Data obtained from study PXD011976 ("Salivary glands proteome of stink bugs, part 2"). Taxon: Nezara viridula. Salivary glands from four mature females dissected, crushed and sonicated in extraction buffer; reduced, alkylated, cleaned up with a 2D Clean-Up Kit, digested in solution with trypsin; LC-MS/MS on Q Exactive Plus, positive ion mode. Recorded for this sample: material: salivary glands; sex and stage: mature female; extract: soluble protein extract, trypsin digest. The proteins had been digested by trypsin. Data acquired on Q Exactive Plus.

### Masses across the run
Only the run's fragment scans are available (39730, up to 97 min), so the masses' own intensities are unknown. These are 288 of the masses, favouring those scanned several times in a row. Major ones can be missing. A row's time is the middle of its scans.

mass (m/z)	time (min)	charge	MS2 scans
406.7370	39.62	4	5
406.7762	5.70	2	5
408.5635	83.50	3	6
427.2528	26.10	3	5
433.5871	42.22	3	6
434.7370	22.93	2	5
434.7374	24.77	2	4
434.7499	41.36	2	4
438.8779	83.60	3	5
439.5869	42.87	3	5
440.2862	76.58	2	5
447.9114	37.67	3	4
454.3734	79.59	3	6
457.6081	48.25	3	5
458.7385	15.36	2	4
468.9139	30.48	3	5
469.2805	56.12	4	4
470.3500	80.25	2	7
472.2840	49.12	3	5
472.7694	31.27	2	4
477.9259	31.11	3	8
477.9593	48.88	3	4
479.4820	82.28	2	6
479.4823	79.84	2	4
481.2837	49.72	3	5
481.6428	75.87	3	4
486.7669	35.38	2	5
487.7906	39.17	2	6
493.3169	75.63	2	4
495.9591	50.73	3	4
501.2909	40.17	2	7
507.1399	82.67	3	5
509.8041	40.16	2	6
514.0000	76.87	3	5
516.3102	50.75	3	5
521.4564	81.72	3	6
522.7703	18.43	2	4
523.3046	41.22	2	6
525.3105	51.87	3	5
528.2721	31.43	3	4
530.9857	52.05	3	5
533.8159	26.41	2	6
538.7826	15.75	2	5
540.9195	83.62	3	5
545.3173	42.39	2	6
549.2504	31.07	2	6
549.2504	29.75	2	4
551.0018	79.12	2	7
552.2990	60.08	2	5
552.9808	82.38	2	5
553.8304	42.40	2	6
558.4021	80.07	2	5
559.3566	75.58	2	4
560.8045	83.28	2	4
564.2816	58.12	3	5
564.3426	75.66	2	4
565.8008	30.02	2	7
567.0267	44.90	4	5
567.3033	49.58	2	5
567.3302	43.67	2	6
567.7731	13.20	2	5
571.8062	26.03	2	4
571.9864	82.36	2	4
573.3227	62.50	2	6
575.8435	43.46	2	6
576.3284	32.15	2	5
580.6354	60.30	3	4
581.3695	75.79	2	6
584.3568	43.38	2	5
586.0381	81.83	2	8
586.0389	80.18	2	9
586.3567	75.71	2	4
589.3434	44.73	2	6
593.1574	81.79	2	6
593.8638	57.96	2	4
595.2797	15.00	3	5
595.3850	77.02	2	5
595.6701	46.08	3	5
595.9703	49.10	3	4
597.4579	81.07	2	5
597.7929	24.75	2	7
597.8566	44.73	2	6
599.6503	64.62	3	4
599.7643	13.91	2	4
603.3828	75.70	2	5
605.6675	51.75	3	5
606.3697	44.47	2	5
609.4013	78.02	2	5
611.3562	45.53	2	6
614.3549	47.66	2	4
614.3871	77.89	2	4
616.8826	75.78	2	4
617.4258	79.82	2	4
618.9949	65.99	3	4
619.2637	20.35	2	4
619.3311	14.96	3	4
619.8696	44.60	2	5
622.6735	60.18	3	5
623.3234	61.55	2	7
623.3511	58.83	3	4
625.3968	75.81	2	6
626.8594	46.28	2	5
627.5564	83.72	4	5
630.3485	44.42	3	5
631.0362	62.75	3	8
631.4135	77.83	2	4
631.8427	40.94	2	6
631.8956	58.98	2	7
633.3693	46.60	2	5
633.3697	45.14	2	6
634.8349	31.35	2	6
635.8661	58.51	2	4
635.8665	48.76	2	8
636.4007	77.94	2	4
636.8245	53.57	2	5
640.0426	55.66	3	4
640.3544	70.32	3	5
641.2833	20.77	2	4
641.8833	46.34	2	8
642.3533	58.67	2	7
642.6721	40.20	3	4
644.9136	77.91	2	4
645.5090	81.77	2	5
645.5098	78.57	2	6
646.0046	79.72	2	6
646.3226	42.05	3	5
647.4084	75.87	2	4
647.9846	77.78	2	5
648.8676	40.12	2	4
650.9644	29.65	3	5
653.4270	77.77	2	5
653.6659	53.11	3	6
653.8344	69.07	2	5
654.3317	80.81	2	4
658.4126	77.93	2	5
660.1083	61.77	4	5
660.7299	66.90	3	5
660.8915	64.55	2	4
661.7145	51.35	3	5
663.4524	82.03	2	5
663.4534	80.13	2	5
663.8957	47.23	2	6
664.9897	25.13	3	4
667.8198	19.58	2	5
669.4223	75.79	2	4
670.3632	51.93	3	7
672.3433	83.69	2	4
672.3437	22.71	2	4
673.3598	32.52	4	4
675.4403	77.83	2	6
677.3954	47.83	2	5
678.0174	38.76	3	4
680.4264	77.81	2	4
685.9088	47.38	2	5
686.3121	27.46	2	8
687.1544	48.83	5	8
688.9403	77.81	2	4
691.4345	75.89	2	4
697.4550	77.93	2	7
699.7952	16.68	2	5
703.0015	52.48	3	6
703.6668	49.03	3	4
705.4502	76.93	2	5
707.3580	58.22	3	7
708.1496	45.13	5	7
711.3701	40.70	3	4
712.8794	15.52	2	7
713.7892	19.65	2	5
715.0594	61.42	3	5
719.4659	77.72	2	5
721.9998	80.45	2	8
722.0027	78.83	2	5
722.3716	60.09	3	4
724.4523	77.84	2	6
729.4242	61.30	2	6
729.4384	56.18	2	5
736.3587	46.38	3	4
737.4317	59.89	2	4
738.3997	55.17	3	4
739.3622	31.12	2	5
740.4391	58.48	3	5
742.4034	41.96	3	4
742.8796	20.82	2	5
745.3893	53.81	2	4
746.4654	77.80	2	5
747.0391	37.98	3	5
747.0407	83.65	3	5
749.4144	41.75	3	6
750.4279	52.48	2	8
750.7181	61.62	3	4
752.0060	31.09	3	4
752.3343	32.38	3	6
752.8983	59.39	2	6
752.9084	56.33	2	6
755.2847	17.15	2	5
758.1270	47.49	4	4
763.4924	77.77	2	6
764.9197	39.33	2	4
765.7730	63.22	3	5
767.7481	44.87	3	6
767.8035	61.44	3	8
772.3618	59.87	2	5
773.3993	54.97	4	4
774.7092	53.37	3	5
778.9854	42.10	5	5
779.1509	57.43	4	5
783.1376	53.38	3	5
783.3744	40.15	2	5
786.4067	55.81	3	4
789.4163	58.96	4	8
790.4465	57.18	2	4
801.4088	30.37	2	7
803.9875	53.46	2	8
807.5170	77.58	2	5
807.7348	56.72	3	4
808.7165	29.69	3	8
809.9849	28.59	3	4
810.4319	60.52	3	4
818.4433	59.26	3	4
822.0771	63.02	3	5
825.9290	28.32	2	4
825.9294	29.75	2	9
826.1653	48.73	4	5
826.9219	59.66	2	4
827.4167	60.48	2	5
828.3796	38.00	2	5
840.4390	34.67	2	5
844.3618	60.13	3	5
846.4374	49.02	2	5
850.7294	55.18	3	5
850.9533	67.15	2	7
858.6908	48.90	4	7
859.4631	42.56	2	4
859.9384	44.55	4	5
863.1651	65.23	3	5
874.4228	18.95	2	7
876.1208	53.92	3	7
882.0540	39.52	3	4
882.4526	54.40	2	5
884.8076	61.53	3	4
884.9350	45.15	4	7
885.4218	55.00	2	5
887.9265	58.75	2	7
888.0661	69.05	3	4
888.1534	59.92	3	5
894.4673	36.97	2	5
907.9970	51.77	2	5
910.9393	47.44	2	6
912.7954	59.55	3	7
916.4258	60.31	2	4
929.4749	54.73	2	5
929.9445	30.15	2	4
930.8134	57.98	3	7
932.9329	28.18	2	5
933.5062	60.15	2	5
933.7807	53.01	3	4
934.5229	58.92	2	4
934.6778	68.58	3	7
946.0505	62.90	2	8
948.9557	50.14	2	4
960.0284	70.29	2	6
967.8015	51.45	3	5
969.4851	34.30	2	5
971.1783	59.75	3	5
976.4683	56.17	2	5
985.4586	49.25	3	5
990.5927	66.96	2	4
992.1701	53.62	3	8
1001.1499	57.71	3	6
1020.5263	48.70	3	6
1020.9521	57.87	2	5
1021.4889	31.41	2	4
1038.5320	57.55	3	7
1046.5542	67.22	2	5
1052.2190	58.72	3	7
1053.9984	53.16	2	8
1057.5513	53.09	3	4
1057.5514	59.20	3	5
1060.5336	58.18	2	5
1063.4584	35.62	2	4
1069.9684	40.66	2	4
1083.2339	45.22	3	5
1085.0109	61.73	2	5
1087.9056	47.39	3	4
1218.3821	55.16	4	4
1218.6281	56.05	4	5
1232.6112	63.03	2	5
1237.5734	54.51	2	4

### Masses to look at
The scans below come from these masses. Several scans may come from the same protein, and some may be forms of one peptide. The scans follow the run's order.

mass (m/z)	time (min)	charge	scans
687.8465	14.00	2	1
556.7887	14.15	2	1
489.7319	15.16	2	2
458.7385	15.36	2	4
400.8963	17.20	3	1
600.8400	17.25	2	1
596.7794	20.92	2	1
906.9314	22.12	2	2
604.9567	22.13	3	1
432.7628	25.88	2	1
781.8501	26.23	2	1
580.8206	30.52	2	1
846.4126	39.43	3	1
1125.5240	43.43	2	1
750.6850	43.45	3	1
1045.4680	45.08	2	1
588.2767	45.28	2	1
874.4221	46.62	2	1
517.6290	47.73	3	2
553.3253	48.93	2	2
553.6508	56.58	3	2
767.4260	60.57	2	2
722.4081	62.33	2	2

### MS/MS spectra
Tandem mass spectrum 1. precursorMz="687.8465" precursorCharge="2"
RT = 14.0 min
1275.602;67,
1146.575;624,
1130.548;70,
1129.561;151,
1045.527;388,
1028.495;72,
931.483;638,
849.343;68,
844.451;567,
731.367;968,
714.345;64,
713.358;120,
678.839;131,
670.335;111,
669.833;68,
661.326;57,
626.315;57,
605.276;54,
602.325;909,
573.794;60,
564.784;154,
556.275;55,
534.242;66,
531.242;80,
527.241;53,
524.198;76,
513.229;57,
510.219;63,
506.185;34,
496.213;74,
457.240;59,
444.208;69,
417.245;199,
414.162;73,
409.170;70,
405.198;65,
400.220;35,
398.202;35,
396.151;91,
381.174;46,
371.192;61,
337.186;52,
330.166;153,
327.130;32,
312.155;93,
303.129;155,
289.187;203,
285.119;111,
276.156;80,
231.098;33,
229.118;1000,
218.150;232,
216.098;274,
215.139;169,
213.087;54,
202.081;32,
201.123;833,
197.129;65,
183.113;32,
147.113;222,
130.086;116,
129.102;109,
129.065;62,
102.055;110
Match: VETNSLEGQQAAK - 99%
From: Eukaryotic translation initiation factor 5 (NEZAVI_LOCUS10206, A0A9P0HFR4)
Peak identities: imm E 102.055, y(1)-H2O 129.102, y(1)-NH3 130.086, y(1) 147.113, a(2) 201.123, int. NS 202.081, int. ET-H2O 213.087, int. TN 216.098, y(2) 218.150, b(2) 229.118, int. ET 231.098, int. TNS-H2O 285.119, y(3) 289.187, int. TNS 303.129, b(3)-H2O 312.155, b(3) 330.166, y(4)-NH3 400.220, y(4) 417.245, b(4) 444.208, y(9)-H2O++ 457.240, b(5)-H2O 513.229, b(5) 531.242, y(11)-H2O++ 564.784, y(11)++ 573.794, y(6) 602.325, b(6)-H2O 626.315, precursor-H2O++ 678.839, y(7)-H2O 713.358, y(7)-NH3 714.345, y(7) 731.367, y(8) 844.451, y(9) 931.483, y(10)-NH3 1028.495, y(10) 1045.527, y(11) 1146.575

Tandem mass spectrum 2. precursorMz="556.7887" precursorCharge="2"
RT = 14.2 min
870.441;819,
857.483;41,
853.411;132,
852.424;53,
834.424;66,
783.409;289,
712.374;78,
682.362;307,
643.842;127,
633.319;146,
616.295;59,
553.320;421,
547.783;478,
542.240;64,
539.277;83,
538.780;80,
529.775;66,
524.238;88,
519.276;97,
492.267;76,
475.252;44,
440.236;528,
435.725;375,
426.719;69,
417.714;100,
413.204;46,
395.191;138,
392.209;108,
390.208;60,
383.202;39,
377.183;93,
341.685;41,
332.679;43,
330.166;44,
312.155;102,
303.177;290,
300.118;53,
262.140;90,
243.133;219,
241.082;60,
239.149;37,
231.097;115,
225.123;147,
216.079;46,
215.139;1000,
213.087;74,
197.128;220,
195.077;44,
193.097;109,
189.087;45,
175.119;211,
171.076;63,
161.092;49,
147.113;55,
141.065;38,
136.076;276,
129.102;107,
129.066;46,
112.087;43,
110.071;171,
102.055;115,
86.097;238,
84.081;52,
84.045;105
Match: ELSTEIHQR - 99%
From: Eukaryotic translation initiation factor 5 (NEZAVI_LOCUS10206, A0A9P0HFR4)
Peak identities: imm E-H2O 84.045, imm L/I 86.097, a(1) 102.055, imm H 110.071, imm R-NH3 112.087, int. ST-CO 161.092, int. ST-H2O 171.076, y(1) 175.119, int. ST 189.087, int. TE-H2O 213.087, a(2) 215.139, b(2)-H2O 225.123, int. TE 231.097, b(2) 243.133, y(2) 303.177, b(3)-H2O 312.155, b(3) 330.166, y(5)-H2O++ 332.679, y(5)++ 341.685, y(6)-H2O++ 383.202, y(6)++ 392.209, b(4)-H2O 413.204, y(7)-H2O++ 426.719, y(7)++ 435.725, y(3) 440.236, y(8)++ 492.267, b(5)-H2O 542.240, precursor-H2O++ 547.783, y(4) 553.320, y(5) 682.362, y(6) 783.409, y(7)-H2O 852.424, y(7)-NH3 853.411, y(7) 870.441

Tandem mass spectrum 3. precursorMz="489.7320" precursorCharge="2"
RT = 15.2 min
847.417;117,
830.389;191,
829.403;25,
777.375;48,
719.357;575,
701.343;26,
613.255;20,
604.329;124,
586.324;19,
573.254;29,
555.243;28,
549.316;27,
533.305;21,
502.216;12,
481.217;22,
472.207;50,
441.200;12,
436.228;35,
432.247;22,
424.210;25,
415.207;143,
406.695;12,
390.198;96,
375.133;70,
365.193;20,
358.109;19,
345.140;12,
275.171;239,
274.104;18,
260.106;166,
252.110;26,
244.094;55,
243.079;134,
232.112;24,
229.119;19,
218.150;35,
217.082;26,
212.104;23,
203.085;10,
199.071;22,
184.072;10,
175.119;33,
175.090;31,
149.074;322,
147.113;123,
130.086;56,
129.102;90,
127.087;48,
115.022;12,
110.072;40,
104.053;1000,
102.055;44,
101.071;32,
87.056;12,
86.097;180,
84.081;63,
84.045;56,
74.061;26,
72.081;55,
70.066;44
Match: MQDLTDGAK - 99%
From: Eukaryotic translation initiation factor 5 (NEZAVI_LOCUS10206, A0A9P0HFR4)
Peak identities: imm T 74.061, imm Q-NH3 84.045, imm K-NH3 84.081, imm L/I 86.097, imm Q 101.071, imm M 104.053, y(1)-H2O 129.102, y(1)-NH3 130.086, y(1) 147.113, int. TD-H2O 199.071, int. TD 217.082, y(2) 218.150, int. DL 229.119, a(2) 232.112, b(2)-NH3 243.079, int. QD 244.094, b(2) 260.106, int. TDG 274.104, y(3) 275.171, int. TDGA 345.140, b(3)-NH3 358.109, b(3) 375.133, y(4) 390.198, y(8)-H2O++ 415.207, y(8)++ 424.210, precursor-NH3++ 481.217, y(6)-H2O 586.324, y(6) 604.329, y(7)-H2O 701.343, y(7) 719.357, y(8)-H2O 829.403, y(8)-NH3 830.389, y(8) 847.417

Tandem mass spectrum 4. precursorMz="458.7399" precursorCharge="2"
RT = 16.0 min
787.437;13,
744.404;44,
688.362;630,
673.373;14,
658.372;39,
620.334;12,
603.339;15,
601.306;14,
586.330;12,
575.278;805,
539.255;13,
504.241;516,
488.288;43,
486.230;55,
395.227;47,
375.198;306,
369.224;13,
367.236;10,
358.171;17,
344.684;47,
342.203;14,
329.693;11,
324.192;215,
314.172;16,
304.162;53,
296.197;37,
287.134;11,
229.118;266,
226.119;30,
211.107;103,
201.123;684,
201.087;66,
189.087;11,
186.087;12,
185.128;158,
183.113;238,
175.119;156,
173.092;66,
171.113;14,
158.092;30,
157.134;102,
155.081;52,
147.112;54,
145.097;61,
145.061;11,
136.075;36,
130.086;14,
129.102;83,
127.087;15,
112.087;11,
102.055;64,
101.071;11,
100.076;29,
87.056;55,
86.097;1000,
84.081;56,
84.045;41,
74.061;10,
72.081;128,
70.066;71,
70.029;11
Match: EVLAEAER - 99%
From: Eukaryotic translation initiation factor 5 (NEZAVI_LOCUS10206, A0A9P0HFR4)
Peak identities: imm V 72.081, imm E-H2O 84.045, imm L/I 86.097, a(1) 102.055, imm R-NH3 112.087, int. LA-CO 157.134, y(1)-NH3 158.092, int. AE-CO 173.092, y(1) 175.119, int. LA 185.128, int. AE 201.087, a(2) 201.123, b(2)-H2O 211.107, b(2) 229.118, y(2)-NH3 287.134, y(2) 304.162, int. LAE 314.172, b(3)-H2O 324.192, b(3) 342.203, y(6)++ 344.684, y(3)-NH3 358.171, y(3) 375.198, b(4)-H2O 395.227, y(4)-H2O 486.230, y(4) 504.241, y(5) 575.278, y(6) 688.362, y(7) 787.437

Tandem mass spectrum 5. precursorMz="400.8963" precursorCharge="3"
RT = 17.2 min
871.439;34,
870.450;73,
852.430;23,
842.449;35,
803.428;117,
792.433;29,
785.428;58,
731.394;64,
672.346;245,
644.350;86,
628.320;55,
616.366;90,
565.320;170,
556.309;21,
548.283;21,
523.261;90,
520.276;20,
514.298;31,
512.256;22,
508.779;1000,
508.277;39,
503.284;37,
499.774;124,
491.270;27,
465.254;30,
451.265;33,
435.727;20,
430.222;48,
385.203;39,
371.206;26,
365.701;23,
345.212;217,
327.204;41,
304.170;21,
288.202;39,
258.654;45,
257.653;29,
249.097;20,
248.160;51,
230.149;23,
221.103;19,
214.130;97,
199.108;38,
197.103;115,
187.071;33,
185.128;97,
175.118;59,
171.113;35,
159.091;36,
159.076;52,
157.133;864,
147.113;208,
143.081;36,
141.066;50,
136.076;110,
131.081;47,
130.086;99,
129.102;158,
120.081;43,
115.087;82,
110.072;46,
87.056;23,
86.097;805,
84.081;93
Match: AIGRPPTYPTK - 99%
From: Eukaryotic translation initiation factor 5 (NEZAVI_LOCUS10206, A0A9P0HFR4)
Peak identities: imm K-NH3 84.081, imm L/I 86.097, y(1)-H2O 129.102, y(1)-NH3 130.086, imm Y 136.076, y(1) 147.113, a(2) 157.133, int. IG 171.113, b(2) 185.128, int. PT 199.108, int. GR 214.130, y(2)-H2O 230.149, y(2) 248.160, y(3)-H2O 327.204, y(3) 345.212, y(9)-H2O++ 499.774, y(4) 508.277, y(9)++ 508.779, y(10)++ 565.320, y(7) 803.428

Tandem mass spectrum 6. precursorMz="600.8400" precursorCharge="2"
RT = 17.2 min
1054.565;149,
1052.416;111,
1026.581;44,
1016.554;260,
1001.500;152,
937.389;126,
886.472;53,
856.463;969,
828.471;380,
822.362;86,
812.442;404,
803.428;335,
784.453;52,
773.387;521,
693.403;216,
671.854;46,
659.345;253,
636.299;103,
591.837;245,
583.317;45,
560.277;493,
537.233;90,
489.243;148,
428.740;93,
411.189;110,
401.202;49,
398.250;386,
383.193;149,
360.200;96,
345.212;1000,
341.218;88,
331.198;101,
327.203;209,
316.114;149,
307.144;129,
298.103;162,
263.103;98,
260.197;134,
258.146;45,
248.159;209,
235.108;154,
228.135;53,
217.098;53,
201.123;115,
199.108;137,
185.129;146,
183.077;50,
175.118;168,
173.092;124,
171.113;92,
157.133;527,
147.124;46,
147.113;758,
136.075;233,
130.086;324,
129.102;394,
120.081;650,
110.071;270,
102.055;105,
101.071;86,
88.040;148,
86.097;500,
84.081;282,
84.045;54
The same neutral mass as scan 5, in a different charge state and at about the same time. Shared peaks include scan 5's b(2), y(1), y(2), y(3) and y(7).
Match: AIGRPPTYPTK - 99%
From: Eukaryotic translation initiation factor 5 (NEZAVI_LOCUS10206, A0A9P0HFR4)
Peak identities: imm K-NH3 84.081, imm L/I 86.097, y(1)-H2O 129.102, y(1)-NH3 130.086, imm Y 136.075, y(1) 147.113, a(2) 157.133, int. IG 171.113, b(2) 185.129, int. PT 199.108, y(2) 248.159, y(3)-H2O 327.203, y(3) 345.212, b(4) 398.250, b(8)++ 428.740, precursor-H2O++ 591.837, b(7) 693.403, y(7) 803.428, a(8) 828.471, b(8) 856.463, y(9) 1016.554, b(10) 1054.565
Further peaks fit a co-eluting peptide: EADINVAEGQR, charge 2, m/z 601.29; its peaks: y(1) 175.118, b(3) 316.114, y(3) 360.200, y(4) 489.243, y(5) 560.277, y(6) 659.345, y(7) 773.387, y(8) 886.472, y(9) 1001.500

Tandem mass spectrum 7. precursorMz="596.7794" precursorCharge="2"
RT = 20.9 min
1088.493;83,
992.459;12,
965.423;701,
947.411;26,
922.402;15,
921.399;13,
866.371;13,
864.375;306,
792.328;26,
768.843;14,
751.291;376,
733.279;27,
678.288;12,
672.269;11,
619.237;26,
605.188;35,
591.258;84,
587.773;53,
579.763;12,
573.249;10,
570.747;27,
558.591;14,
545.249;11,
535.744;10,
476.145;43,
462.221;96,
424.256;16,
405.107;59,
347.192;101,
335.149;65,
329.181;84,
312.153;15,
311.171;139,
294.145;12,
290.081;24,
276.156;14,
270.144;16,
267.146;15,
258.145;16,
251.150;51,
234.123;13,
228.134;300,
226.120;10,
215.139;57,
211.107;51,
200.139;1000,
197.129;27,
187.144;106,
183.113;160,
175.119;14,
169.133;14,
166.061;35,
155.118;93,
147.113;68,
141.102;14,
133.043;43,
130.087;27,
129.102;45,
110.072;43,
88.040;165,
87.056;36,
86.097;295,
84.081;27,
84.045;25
Match: NLTLC[Carbamidomethyl]EDAEK - 99%
From: Eukaryotic translation initiation factor 5 (NEZAVI_LOCUS10206, A0A9P0HFR4)
Peak identities: imm E-H2O 84.045, imm K-NH3 84.081, imm L/I 86.097, a(1) 87.056, imm D 88.040, y(1)-H2O 129.102, y(1)-NH3 130.087, imm C(cam) 133.043, y(1) 147.113, int. LT-CO 187.144, int. LT-H2O 197.129, a(2) 200.139, b(2)-NH3 211.107, int. LT 215.139, b(2) 228.134, y(2)-H2O 258.145, y(2) 276.156, int. C[Carbamidomethyl]E 290.081, b(3)-H2O 311.171, b(3)-NH3 312.153, b(3) 329.181, y(3) 347.192, int. C[Carbamidomethyl]ED 405.107, b(4)-H2O 424.256, y(4) 462.221, int. C[Carbamidomethyl]EDA 476.145, y(5)-H2O 573.249, precursor-H2O++ 587.773, y(5) 591.258, y(6)-H2O 733.279, y(6) 751.291, y(7) 864.375, y(8)-H2O 947.411, y(8) 965.423

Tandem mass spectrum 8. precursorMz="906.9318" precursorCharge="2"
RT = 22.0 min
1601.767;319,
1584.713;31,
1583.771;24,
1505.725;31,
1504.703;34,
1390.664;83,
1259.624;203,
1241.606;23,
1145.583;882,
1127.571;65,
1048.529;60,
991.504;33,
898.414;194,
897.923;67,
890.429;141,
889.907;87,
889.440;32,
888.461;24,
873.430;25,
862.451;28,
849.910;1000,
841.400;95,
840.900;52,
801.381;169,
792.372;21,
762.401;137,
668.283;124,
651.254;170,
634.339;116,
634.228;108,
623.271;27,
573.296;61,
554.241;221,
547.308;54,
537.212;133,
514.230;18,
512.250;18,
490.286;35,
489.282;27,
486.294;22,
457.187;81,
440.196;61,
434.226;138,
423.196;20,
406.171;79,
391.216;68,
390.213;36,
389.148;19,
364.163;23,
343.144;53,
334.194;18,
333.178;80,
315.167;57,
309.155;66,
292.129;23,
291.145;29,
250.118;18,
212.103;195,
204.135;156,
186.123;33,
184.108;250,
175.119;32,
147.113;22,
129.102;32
Match: NPPNMNPGTQGASLTEGK - 99%
From: Eukaryotic translation initiation factor 5 (NEZAVI_LOCUS10206, A0A9P0HFR4)
Peak identities: y(1)-H2O 129.102, y(1) 147.113, a(2) 184.108, y(2)-H2O 186.123, y(2) 204.135, b(2) 212.103, b(3)-H2O 291.145, b(3)-NH3 292.129, b(3) 309.155, y(3)-H2O 315.167, y(3) 333.178, int. PNM 343.144, b(4)-NH3 406.171, b(4) 423.196, y(4) 434.226, int. PPNM 440.196, int. PNMN 457.187, int. PGTQGA 512.250, b(5)-NH3 537.212, y(5) 547.308, b(5) 554.241, y(12)++ 573.296, y(6) 634.339, b(6)-NH3 651.254, b(6) 668.283, y(8) 762.401, y(16)-H2O++ 792.372, y(16)++ 801.381, y(17)-H2O++ 840.900, y(17)-NH3++ 841.400, y(17)++ 849.910, y(9)-NH3 873.430, precursor-H2O++ 897.923, precursor-NH3++ 898.414, y(10) 991.504, y(11) 1048.529, y(12)-H2O 1127.571, y(12) 1145.583, y(13)-H2O 1241.606, y(13) 1259.624, y(14) 1390.664, y(15) 1504.703, y(16)-H2O 1583.771, y(16)-NH3 1584.713, y(16) 1601.767

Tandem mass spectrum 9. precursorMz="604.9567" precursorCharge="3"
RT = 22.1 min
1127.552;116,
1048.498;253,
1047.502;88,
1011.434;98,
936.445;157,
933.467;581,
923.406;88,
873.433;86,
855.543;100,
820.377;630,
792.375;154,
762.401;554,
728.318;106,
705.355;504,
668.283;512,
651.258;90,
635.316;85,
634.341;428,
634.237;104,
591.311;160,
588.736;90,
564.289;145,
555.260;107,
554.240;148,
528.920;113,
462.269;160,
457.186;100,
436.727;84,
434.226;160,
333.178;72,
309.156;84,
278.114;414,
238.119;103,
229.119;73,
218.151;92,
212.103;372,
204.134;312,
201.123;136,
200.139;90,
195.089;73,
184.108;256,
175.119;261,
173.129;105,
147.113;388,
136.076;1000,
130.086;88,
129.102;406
Same neutral mass as scan 8, in a different charge state and at about the same time. The peaks in common include that scan's b(5), b(6), y(1), y(2), y(3), y(4), y(6) and y(8).
Match: NPPNMNPGTQGASLTEGK - 99%
From: Eukaryotic translation initiation factor 5 (NEZAVI_LOCUS10206, A0A9P0HFR4)
Peak identities: y(1)-H2O 129.102, y(1)-NH3 130.086, y(1) 147.113, int. SL-CO 173.129, a(2) 184.108, int. SL 201.123, y(2) 204.134, b(2) 212.103, b(3) 309.156, y(3) 333.178, y(4) 434.226, y(9)-H2O++ 436.727, int. PNMN 457.186, b(5) 554.240, y(12)-H2O++ 564.289, y(6) 634.341, b(6)-NH3 651.258, b(6) 668.283, y(8) 762.401, y(16)-H2O++ 792.375, y(9)-NH3 873.433, b(9) 923.406
Further peaks fit a co-eluting peptide: YNLDNESSLR, charge 2, m/z 605.79; its peaks: y(1) 175.119, b(2) 278.114, y(4) 462.269, y(5) 591.311, y(6) 705.355, y(7) 820.377, y(8) 933.467, y(9) 1047.502

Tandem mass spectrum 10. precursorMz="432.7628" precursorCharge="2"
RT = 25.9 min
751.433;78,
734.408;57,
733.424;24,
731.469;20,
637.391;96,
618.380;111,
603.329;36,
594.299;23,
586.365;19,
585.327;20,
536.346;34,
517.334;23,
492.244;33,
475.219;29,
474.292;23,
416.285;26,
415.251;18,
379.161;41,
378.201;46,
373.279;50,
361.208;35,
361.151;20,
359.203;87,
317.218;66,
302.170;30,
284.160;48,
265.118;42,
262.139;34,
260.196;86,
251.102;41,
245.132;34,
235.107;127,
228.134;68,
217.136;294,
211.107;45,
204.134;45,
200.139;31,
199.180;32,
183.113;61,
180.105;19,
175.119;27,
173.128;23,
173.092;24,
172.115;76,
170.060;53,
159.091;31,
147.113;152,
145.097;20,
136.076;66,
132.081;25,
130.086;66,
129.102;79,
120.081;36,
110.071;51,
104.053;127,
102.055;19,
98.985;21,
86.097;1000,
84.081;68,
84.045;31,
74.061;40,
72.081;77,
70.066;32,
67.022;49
Match: LNTYIIK - 99%
From: Eukaryotic translation initiation factor 5 (NEZAVI_LOCUS10206, A0A9P0HFR4)
Peak identities: imm T 74.061, imm K-NH3 84.081, imm L/I 86.097, y(1)-H2O 129.102, y(1)-NH3 130.086, imm Y 136.076, y(1) 147.113, a(2) 200.139, b(2)-NH3 211.107, b(2) 228.134, y(2) 260.196, int. TY 265.118, int. NTY-H2O 361.151, y(3) 373.279, int. TYI 378.201, int. NTY 379.161, b(4)-NH3 475.219, b(4) 492.244, y(4) 536.346, y(5) 637.391, y(6)-H2O 733.424, y(6)-NH3 734.408, y(6) 751.433

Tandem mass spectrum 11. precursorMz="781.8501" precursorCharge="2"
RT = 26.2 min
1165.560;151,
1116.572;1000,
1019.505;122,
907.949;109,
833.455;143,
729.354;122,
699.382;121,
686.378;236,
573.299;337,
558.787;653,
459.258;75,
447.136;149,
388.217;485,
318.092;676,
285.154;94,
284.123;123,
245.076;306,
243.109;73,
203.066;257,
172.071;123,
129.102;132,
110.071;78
Match: SDDEPGEFINAPSGK - 99%
From: Eukaryotic translation initiation factor 5 (NEZAVI_LOCUS10206, A0A9P0HFR4)
Peak identities: y(1)-H2O 129.102, b(2) 203.066, int. DE 245.076, int. EPG 284.123, b(3) 318.092, y(4) 388.217, b(4) 447.136, y(5) 459.258, y(11)++ 558.787, y(6) 573.299, y(7) 686.378, y(8) 833.455, y(10) 1019.505, y(11) 1116.572

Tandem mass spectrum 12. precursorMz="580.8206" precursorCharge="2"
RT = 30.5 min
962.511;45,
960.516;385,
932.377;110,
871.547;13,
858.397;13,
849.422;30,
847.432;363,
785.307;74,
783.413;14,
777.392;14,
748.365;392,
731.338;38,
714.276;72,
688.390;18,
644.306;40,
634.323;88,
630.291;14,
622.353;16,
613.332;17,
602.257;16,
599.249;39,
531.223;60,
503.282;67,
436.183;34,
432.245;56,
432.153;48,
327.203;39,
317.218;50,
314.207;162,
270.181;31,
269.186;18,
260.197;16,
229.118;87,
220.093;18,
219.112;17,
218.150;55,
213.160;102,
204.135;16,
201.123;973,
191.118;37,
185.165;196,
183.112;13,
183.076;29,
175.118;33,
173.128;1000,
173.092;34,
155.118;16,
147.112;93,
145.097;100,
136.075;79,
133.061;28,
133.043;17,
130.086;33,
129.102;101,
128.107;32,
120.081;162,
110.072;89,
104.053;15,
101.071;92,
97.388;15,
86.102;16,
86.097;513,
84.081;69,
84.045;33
Match: TVIVNMADVAK - 99%
From: Eukaryotic translation initiation factor 5 (NEZAVI_LOCUS10206, A0A9P0HFR4)
Peak identities: imm K-NH3 84.081, imm L/I 86.097, imm M 104.053, y(1)-H2O 129.102, y(1)-NH3 130.086, y(1) 147.112, a(2) 173.128, b(2)-H2O 183.112, int. VI-CO 185.165, b(2) 201.123, int. VI 213.160, y(2) 218.150, b(3) 314.207, y(3) 317.218, int. IVN 327.203, int. NMAD 432.153, y(4) 432.245, y(5) 503.282, y(6) 634.323, y(7)-NH3 731.338, y(7) 748.365, y(8) 847.432, y(9) 960.516

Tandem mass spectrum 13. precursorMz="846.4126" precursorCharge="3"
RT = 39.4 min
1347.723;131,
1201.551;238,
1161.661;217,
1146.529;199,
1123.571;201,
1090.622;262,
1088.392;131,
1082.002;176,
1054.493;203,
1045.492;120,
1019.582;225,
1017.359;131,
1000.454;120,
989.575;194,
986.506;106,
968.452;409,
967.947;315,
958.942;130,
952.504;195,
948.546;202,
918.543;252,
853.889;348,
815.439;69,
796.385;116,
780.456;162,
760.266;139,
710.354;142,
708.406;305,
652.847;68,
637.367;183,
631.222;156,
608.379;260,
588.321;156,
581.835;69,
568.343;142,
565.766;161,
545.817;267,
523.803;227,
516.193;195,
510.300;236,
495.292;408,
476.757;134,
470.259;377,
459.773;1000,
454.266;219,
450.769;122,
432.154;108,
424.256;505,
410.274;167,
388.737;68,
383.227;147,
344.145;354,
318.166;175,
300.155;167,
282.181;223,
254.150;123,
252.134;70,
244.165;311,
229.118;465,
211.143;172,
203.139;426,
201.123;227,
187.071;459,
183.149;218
Match: ATPIAKPTPAAAAGEEDGDDLDIDAI - 90%
From: Eukaryotic translation initiation factor 5 (NEZAVI_LOCUS10206, A0A9P0HFR4)
Peak identities: y(2) 203.139, b(3)-H2O 252.134, int. PIA 282.181, y(3)-H2O 300.155, y(3) 318.166, int. DDL 344.145, b(4) 383.227, int. PIAK 410.274, int. KPTP 424.256, b(5) 454.266, b(11)++ 510.300, b(12)++ 545.817, int. PIAKPT 608.379, b(8) 780.456, b(10) 948.546, b(11) 1019.582, b(22)-NH3++ 1045.492, b(12) 1090.622, b(13) 1161.661, b(15) 1347.723

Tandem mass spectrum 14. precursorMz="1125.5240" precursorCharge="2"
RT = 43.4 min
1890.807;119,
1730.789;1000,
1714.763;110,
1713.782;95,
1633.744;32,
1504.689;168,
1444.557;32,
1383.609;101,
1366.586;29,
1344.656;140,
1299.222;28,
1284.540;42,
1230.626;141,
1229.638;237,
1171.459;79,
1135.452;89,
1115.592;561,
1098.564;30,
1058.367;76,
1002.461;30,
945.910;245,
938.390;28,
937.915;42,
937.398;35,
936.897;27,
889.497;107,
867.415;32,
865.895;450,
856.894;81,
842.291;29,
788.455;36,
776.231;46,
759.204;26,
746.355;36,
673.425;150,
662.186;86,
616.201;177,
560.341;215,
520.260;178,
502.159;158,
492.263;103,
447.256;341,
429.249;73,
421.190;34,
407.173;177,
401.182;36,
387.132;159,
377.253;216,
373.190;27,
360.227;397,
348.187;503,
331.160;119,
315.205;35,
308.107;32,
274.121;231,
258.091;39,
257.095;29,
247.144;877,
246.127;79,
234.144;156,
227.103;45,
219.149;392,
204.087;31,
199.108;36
Match: FVLC[Carbamidomethyl]PEC[Carbamidomethyl]DNPETDLLVNSK - 99%
From: Eukaryotic translation initiation factor 5 (NEZAVI_LOCUS10206, A0A9P0HFR4)
Peak identities: int. PE-CO 199.108, a(2) 219.149, int. PE 227.103, y(2) 234.144, int. LC[Carbamidomethyl]-CO 246.127, b(2) 247.144, int. C[Carbamidomethyl]P 258.091, int. LC[Carbamidomethyl] 274.121, y(3)-NH3 331.160, y(3) 348.187, b(3) 360.227, int. VLC[Carbamidomethyl] 373.190, int. C[Carbamidomethyl]PE 387.132, y(4)-H2O 429.249, y(4) 447.256, a(4) 492.263, int. PEC[Carbamidomethyl]D 502.159, b(4) 520.260, y(5) 560.341, int. PEC[Carbamidomethyl]DN 616.201, y(6) 673.425, b(6) 746.355, y(7) 788.455, y(15)-H2O++ 856.894, y(15)++ 865.895, y(8) 889.497, y(16)-H2O++ 936.897, y(16)-NH3++ 937.398, y(16)++ 945.910, y(17)++ 1002.461, y(10)-NH3 1098.564, y(10) 1115.592, b(9) 1135.452, y(11) 1229.638, y(12) 1344.656, y(13) 1504.689, y(14) 1633.744, y(15)-NH3 1713.782, y(15) 1730.789, y(16) 1890.807

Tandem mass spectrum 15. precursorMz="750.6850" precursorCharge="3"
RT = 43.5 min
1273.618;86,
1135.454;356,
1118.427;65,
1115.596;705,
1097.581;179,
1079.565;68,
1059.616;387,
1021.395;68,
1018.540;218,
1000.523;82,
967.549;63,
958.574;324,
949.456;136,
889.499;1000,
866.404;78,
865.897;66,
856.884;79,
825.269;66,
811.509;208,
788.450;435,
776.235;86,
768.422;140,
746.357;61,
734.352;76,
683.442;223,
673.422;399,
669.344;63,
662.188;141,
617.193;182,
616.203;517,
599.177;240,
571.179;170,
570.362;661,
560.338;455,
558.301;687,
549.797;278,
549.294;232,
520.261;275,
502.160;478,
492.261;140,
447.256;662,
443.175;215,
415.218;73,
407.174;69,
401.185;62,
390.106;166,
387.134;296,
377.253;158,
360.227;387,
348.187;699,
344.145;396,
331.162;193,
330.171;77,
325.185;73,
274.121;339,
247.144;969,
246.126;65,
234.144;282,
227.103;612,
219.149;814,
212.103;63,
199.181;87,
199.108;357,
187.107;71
Same neutral mass as scan 14, at another charge and at about the same time. The peaks in common include that scan's y(3), y(4), y(5), y(6), y(7), y(8), y(10) and y(15)++.
Match: FVLC[Carbamidomethyl]PEC[Carbamidomethyl]DNPETDLLVNSK - 99%
From: Eukaryotic translation initiation factor 5 (NEZAVI_LOCUS10206, A0A9P0HFR4)
Peak identities: int. PE-CO 199.108, int. NP 212.103, a(2) 219.149, int. PE 227.103, y(2) 234.144, int. LC[Carbamidomethyl]-CO 246.126, b(2) 247.144, int. LC[Carbamidomethyl] 274.121, y(3)-NH3 331.162, y(3) 348.187, b(3) 360.227, int. C[Carbamidomethyl]PE 387.134, int. C[Carbamidomethyl]DN 390.106, int. PETD 443.175, y(4) 447.256, a(4) 492.261, int. PEC[Carbamidomethyl]D 502.160, b(4) 520.261, y(10)-H2O++ 549.294, y(10)-H2O++ iso1 549.797, y(10)++ 558.301, y(5) 560.338, int. PEC[Carbamidomethyl]DN 616.203, int. PETDLL 669.344, y(6) 673.422, b(6) 746.357, y(7) 788.450, y(15)-H2O++ 856.884, y(15)++ 865.897, y(15)++ iso1 866.404, y(8) 889.499, y(9)-H2O 1000.523, y(9) 1018.540, y(10)-H2O 1097.581, y(10) 1115.596, b(9)-NH3 1118.427, b(9) 1135.454

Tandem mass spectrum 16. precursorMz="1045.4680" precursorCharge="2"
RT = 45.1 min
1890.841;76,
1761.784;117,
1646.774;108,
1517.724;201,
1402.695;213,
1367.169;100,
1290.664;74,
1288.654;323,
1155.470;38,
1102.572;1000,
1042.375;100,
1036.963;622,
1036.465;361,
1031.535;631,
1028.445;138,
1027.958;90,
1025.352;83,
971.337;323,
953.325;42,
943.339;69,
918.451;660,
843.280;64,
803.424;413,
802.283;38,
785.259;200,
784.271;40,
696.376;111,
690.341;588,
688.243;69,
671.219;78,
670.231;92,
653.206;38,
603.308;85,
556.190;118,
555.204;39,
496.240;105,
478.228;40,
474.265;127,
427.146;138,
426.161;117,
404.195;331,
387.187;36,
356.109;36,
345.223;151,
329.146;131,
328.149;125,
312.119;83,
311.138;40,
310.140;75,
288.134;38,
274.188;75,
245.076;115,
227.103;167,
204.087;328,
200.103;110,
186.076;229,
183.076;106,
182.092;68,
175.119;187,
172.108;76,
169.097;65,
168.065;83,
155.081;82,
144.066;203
Match: QAEDEDNWALDISEEAVR - 99%
From: Eukaryotic translation initiation factor 5 (NEZAVI_LOCUS10206, A0A9P0HFR4)
Peak identities: a(2) 172.108, y(1) 175.119, b(2)-H2O 182.092, b(2)-NH3 183.076, b(2) 200.103, int. ED 245.076, y(2) 274.188, b(3)-H2O 311.138, b(3)-NH3 312.119, b(3) 329.146, y(3) 345.223, b(4)-H2O 426.161, b(4)-NH3 427.146, y(4) 474.265, b(5)-H2O 555.204, b(5)-NH3 556.190, y(5) 603.308, b(6)-H2O 670.231, b(6)-NH3 671.219, b(6) 688.243, y(6) 690.341, b(7)-H2O 784.271, b(7)-NH3 785.259, b(7) 802.283, y(7) 803.424, y(8) 918.451, b(8)-NH3 971.337, y(9) 1031.535, precursor-H2O++ 1036.465, precursor-NH3++ 1036.963, b(9)-NH3 1042.375, y(10) 1102.572, b(10)-NH3 1155.470, y(11) 1288.654, y(12) 1402.695, y(13) 1517.724, y(14) 1646.774, y(15) 1761.784, y(16) 1890.841

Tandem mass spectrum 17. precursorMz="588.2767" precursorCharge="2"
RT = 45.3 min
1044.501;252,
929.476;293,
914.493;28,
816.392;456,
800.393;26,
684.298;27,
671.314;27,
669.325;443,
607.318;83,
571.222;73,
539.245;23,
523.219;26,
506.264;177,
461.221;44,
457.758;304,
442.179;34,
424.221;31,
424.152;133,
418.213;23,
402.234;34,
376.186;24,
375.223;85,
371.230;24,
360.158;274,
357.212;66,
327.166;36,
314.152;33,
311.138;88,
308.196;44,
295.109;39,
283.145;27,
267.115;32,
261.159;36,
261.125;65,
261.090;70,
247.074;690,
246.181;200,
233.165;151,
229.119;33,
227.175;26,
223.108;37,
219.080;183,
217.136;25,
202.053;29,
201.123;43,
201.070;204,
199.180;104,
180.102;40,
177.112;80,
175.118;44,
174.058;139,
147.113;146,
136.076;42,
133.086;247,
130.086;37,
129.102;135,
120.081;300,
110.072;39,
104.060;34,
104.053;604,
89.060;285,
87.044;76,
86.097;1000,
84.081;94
Match: MDLFYMEVK - 99%
From: Eukaryotic translation initiation factor 5 (NEZAVI_LOCUS10206, A0A9P0HFR4)
Peak identities: imm K-NH3 84.081, imm L/I 86.097, imm M 104.053, imm F 120.081, y(1)-H2O 129.102, y(1)-NH3 130.086, imm Y 136.076, y(1) 147.113, int. DL-CO 201.123, a(2) 219.080, int. DL 229.119, int. LF-CO 233.165, y(2) 246.181, b(2) 247.074, int. ME 261.090, int. LF 261.159, int. YM-CO 267.115, int. FY-CO 283.145, int. YM 295.109, int. FY 311.138, y(3)-H2O 357.212, b(3) 360.158, y(3) 375.223, int. DLF 376.186, int. YME 424.152, int. LFY 424.221, int. FYM 442.179, y(4) 506.264, int. YMEV 523.219, int. DLFY 539.245, int. FYME 571.222, y(5) 669.325, y(6) 816.392, y(7) 929.476, y(8) 1044.501

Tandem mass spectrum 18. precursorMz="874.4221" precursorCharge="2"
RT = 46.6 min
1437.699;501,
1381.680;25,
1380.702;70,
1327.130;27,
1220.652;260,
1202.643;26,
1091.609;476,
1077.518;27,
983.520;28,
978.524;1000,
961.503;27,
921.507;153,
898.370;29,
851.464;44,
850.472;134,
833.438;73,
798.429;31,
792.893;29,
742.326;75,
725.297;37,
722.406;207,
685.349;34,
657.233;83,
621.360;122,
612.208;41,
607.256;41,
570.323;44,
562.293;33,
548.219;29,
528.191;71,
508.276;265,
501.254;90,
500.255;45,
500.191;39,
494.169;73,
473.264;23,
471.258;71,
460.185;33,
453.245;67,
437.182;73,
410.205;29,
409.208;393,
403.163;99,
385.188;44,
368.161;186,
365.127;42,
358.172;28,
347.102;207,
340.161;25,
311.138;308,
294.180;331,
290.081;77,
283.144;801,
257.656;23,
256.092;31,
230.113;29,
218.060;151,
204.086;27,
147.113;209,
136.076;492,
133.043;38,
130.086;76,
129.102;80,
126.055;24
Match: YFGC[Carbamidomethyl]ELGAQTLVDFK - 99%
From: Eukaryotic translation initiation factor 5 (NEZAVI_LOCUS10206, A0A9P0HFR4)
Peak identities: y(1)-H2O 129.102, y(1)-NH3 130.086, imm C(cam) 133.043, imm Y 136.076, y(1) 147.113, int. GC[Carbamidomethyl] 218.060, int. QT 230.113, a(2) 283.144, int. C[Carbamidomethyl]E 290.081, y(2) 294.180, b(2) 311.138, a(3) 340.161, int. GC[Carbamidomethyl]E 347.102, int. GAQT 358.172, int. FGC[Carbamidomethyl] 365.127, b(3) 368.161, int. C[Carbamidomethyl]EL 403.163, y(3) 409.208, int. GC[Carbamidomethyl]EL 460.185, int. FGC[Carbamidomethyl]E 494.169, y(4) 508.276, b(4) 528.191, y(5) 621.360, b(5) 657.233, y(6) 722.406, y(14)++ 792.893, y(7)-NH3 833.438, y(7) 850.472, b(8) 898.370, y(8) 921.507, y(9)-NH3 961.503, y(9) 978.524, y(10) 1091.609, y(11)-H2O 1202.643, y(11) 1220.652, y(13) 1437.699

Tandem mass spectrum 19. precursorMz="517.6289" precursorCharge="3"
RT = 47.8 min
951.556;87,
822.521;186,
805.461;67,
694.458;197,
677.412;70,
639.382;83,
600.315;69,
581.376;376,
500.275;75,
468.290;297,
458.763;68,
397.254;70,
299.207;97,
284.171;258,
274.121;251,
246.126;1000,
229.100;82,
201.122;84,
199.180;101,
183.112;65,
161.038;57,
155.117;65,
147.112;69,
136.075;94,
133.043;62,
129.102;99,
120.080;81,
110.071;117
Match: C[Carbamidomethyl]LLGGVEQIIALHK - 99%
From: Eukaryotic translation initiation factor 5 (NEZAVI_LOCUS10206, A0A9P0HFR4)
Peak identities: imm H 110.071, y(1)-H2O 129.102, a(1) 133.043, y(1) 147.112, a(2) 246.126, b(2) 274.121, y(2) 284.171, y(3) 397.254, y(4) 468.290, y(5) 581.376, b(6) 600.315, y(12)++ 639.382, y(6) 694.458, y(7) 822.521, y(8) 951.556

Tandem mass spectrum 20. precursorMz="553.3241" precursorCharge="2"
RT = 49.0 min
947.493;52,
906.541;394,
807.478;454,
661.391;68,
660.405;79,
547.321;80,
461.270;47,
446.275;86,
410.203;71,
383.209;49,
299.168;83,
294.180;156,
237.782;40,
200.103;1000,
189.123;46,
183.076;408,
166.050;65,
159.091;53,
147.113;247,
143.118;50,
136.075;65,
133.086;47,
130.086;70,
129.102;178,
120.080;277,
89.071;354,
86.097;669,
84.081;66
Match: AQVFLTWLK - 99%
From: Eukaryotic translation initiation factor 5 (NEZAVI_LOCUS10206, A0A9P0HFR4)
Peak identities: imm K-NH3 84.081, imm L/I 86.097, imm F 120.080, y(1)-H2O 129.102, y(1)-NH3 130.086, y(1) 147.113, imm W 159.091, b(2)-NH3 183.076, b(2) 200.103, b(3) 299.168, y(3) 446.275, y(4) 547.321, y(5) 660.405, y(6) 807.478, y(7) 906.541

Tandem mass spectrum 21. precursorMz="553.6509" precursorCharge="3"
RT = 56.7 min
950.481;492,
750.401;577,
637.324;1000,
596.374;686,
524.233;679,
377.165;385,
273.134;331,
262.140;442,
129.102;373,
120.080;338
Match: SKAPLVLAELLFDDK - 99%
From: Eukaryotic translation initiation factor 5 (NEZAVI_LOCUS10206, A0A9P0HFR4)
Peak identities: imm F 120.080, y(1)-H2O 129.102, y(2) 262.140, y(3) 377.165, y(4) 524.233, b(6) 596.374, y(5) 637.324, y(6) 750.401, y(8) 950.481

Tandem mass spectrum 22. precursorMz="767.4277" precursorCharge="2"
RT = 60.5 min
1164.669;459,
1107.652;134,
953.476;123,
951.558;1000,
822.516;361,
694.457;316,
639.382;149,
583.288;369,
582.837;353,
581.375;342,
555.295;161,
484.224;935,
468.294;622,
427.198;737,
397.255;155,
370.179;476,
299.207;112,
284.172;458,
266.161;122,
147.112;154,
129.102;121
Relative to scan 19, this peptide measures about 17.02 Da lighter. Recurring here: that scan's y(2), y(3), y(4), y(5), y(6), y(7), y(8) and y(12)++. Shifted by that mass: scan 19's b(6) to 583.288.
Match: C[Pyro-carbamidomethyl]LLGGVEQIIALHK - 75%
From: Eukaryotic translation initiation factor 5 (NEZAVI_LOCUS10206, A0A9P0HFR4), if the peptide is right
Peak identities: y(1)-H2O 129.102, y(1) 147.112, y(2)-H2O 266.161, y(2) 284.172, b(3) 370.179, y(3) 397.255, b(4) 427.198, y(4) 468.294, b(5) 484.224, a(6) 555.295, y(5) 581.375, y(11)++ 582.837, b(6) 583.288, y(12)++ 639.382, y(6) 694.457, y(7) 822.516, y(8) 951.558, b(9) 953.476, y(10) 1107.652, y(11) 1164.669

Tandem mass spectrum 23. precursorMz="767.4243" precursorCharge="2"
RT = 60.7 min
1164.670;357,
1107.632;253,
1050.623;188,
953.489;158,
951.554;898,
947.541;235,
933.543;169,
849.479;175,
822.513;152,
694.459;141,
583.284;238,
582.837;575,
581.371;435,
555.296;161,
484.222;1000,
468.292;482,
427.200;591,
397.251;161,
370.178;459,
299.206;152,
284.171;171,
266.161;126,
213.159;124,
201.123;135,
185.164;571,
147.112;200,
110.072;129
Against scan 19, this peptide measures about 17.03 Da lighter. Recurring here: that scan's y(1), y(2), y(3), y(4), y(5), y(6), y(7) and y(8). Moved by the same mass: scan 19's b(6) to 583.284.
Match: C[Pyro-carbamidomethyl]LLGGVEQIIALHK - 70%
From: Eukaryotic translation initiation factor 5 (NEZAVI_LOCUS10206, A0A9P0HFR4), if the peptide is right
Peak identities: imm H 110.072, y(1) 147.112, y(2)-H2O 266.161, y(2) 284.171, b(3) 370.178, y(3) 397.251, b(4) 427.200, y(4) 468.292, b(5) 484.222, a(6) 555.296, y(5) 581.371, y(11)++ 582.837, b(6) 583.284, y(6) 694.459, y(7) 822.513, y(8)-H2O 933.543, y(8) 951.554, b(9) 953.489, y(9) 1050.623, y(10) 1107.632, y(11) 1164.670

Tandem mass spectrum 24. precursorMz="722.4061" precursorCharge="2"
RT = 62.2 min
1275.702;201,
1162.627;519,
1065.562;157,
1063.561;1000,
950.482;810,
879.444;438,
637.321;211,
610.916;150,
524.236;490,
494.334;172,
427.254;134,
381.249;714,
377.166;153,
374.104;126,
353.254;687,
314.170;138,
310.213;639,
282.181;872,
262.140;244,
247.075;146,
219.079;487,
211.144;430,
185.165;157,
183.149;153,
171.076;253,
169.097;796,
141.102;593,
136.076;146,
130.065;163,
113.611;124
Compared with scan 21, the neutral mass is about 215.13 Da lighter. Recurring here: scan 21's y(2), y(3), y(4), y(5) and y(8). Moved by the same mass: scan 21's b(6) to 381.249 (b(4) here).
Match: APLVLAELLFDDK - 99%
From: Eukaryotic translation initiation factor 5 (NEZAVI_LOCUS10206, A0A9P0HFR4)
Peak identities: a(2) 141.102, b(2) 169.097, int. PL-CO 183.149, int. PL 211.144, y(2) 262.140, b(3) 282.181, int. PLV 310.213, int. LAE 314.170, a(4) 353.254, y(3) 377.166, b(4) 381.249, int. LAEL 427.254, b(5) 494.334, y(4) 524.236, y(5) 637.321, y(7) 879.444, y(8) 950.482, y(9) 1063.561, y(10) 1162.627

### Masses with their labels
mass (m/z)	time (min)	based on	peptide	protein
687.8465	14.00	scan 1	VETNSLEGQQAAK	Eukaryotic translation initiation factor 5 (A0A9P0HFR4)
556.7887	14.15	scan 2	ELSTEIHQR	Eukaryotic translation initiation factor 5 (A0A9P0HFR4)
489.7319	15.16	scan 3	MQDLTDGAK	Eukaryotic translation initiation factor 5 (A0A9P0HFR4)
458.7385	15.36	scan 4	EVLAEAER	Eukaryotic translation initiation factor 5 (A0A9P0HFR4)
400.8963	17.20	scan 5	AIGRPPTYPTK	Eukaryotic translation initiation factor 5 (A0A9P0HFR4)
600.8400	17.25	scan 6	AIGRPPTYPTK	Eukaryotic translation initiation factor 5 (A0A9P0HFR4)
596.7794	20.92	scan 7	NLTLC[Carbamidomethyl]EDAEK	Eukaryotic translation initiation factor 5 (A0A9P0HFR4)
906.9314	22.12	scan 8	NPPNMNPGTQGASLTEGK	Eukaryotic translation initiation factor 5 (A0A9P0HFR4)
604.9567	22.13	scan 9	NPPNMNPGTQGASLTEGK	Eukaryotic translation initiation factor 5 (A0A9P0HFR4)
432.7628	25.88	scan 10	LNTYIIK	Eukaryotic translation initiation factor 5 (A0A9P0HFR4)
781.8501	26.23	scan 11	SDDEPGEFINAPSGK	Eukaryotic translation initiation factor 5 (A0A9P0HFR4)
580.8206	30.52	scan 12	TVIVNMADVAK	Eukaryotic translation initiation factor 5 (A0A9P0HFR4)
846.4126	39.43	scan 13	ATPIAKPTPAAAAGEEDGDDLDIDAI	Eukaryotic translation initiation factor 5 (A0A9P0HFR4)
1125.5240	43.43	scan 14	FVLC[Carbamidomethyl]PEC[Carbamidomethyl]DNPETDLLVNSK	Eukaryotic translation initiation factor 5 (A0A9P0HFR4)
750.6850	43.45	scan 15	FVLC[Carbamidomethyl]PEC[Carbamidomethyl]DNPETDLLVNSK	Eukaryotic translation initiation factor 5 (A0A9P0HFR4)
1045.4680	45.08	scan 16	QAEDEDNWALDISEEAVR	Eukaryotic translation initiation factor 5 (A0A9P0HFR4)
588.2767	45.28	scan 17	MDLFYMEVK	Eukaryotic translation initiation factor 5 (A0A9P0HFR4)
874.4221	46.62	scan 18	YFGC[Carbamidomethyl]ELGAQTLVDFK	Eukaryotic translation initiation factor 5 (A0A9P0HFR4)
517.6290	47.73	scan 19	C[Carbamidomethyl]LLGGVEQIIALHK	Eukaryotic translation initiation factor 5 (A0A9P0HFR4)
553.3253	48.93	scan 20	AQVFLTWLK	Eukaryotic translation initiation factor 5 (A0A9P0HFR4)
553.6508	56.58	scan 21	SKAPLVLAELLFDDK	Eukaryotic translation initiation factor 5 (A0A9P0HFR4)
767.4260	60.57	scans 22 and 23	C[Pyro-carbamidomethyl]LLGGVEQIIALHK (uncertain)	Eukaryotic translation initiation factor 5 (A0A9P0HFR4), if the peptide is right
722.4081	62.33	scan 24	APLVLAELLFDDK	Eukaryotic translation initiation factor 5 (A0A9P0HFR4)

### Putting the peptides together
- Scans 1, 2, 3, 4, 5, 6, 7, 8, 9, 10, 11, 12, 13, 14, 15, 16, 17, 18, 19, 20, 21 and 24: 19 peptides of Eukaryotic translation initiation factor 5 (NEZAVI_LOCUS10206, A0A9P0HFR4). These scans cover residues 35-71, 97-115, 138-162, 186-218, 221-239, 245-253, 256-276, 281-295, 320-333, 373-390 and 421-446 of its 446 residues. Scans 22 and 23 may belong here too.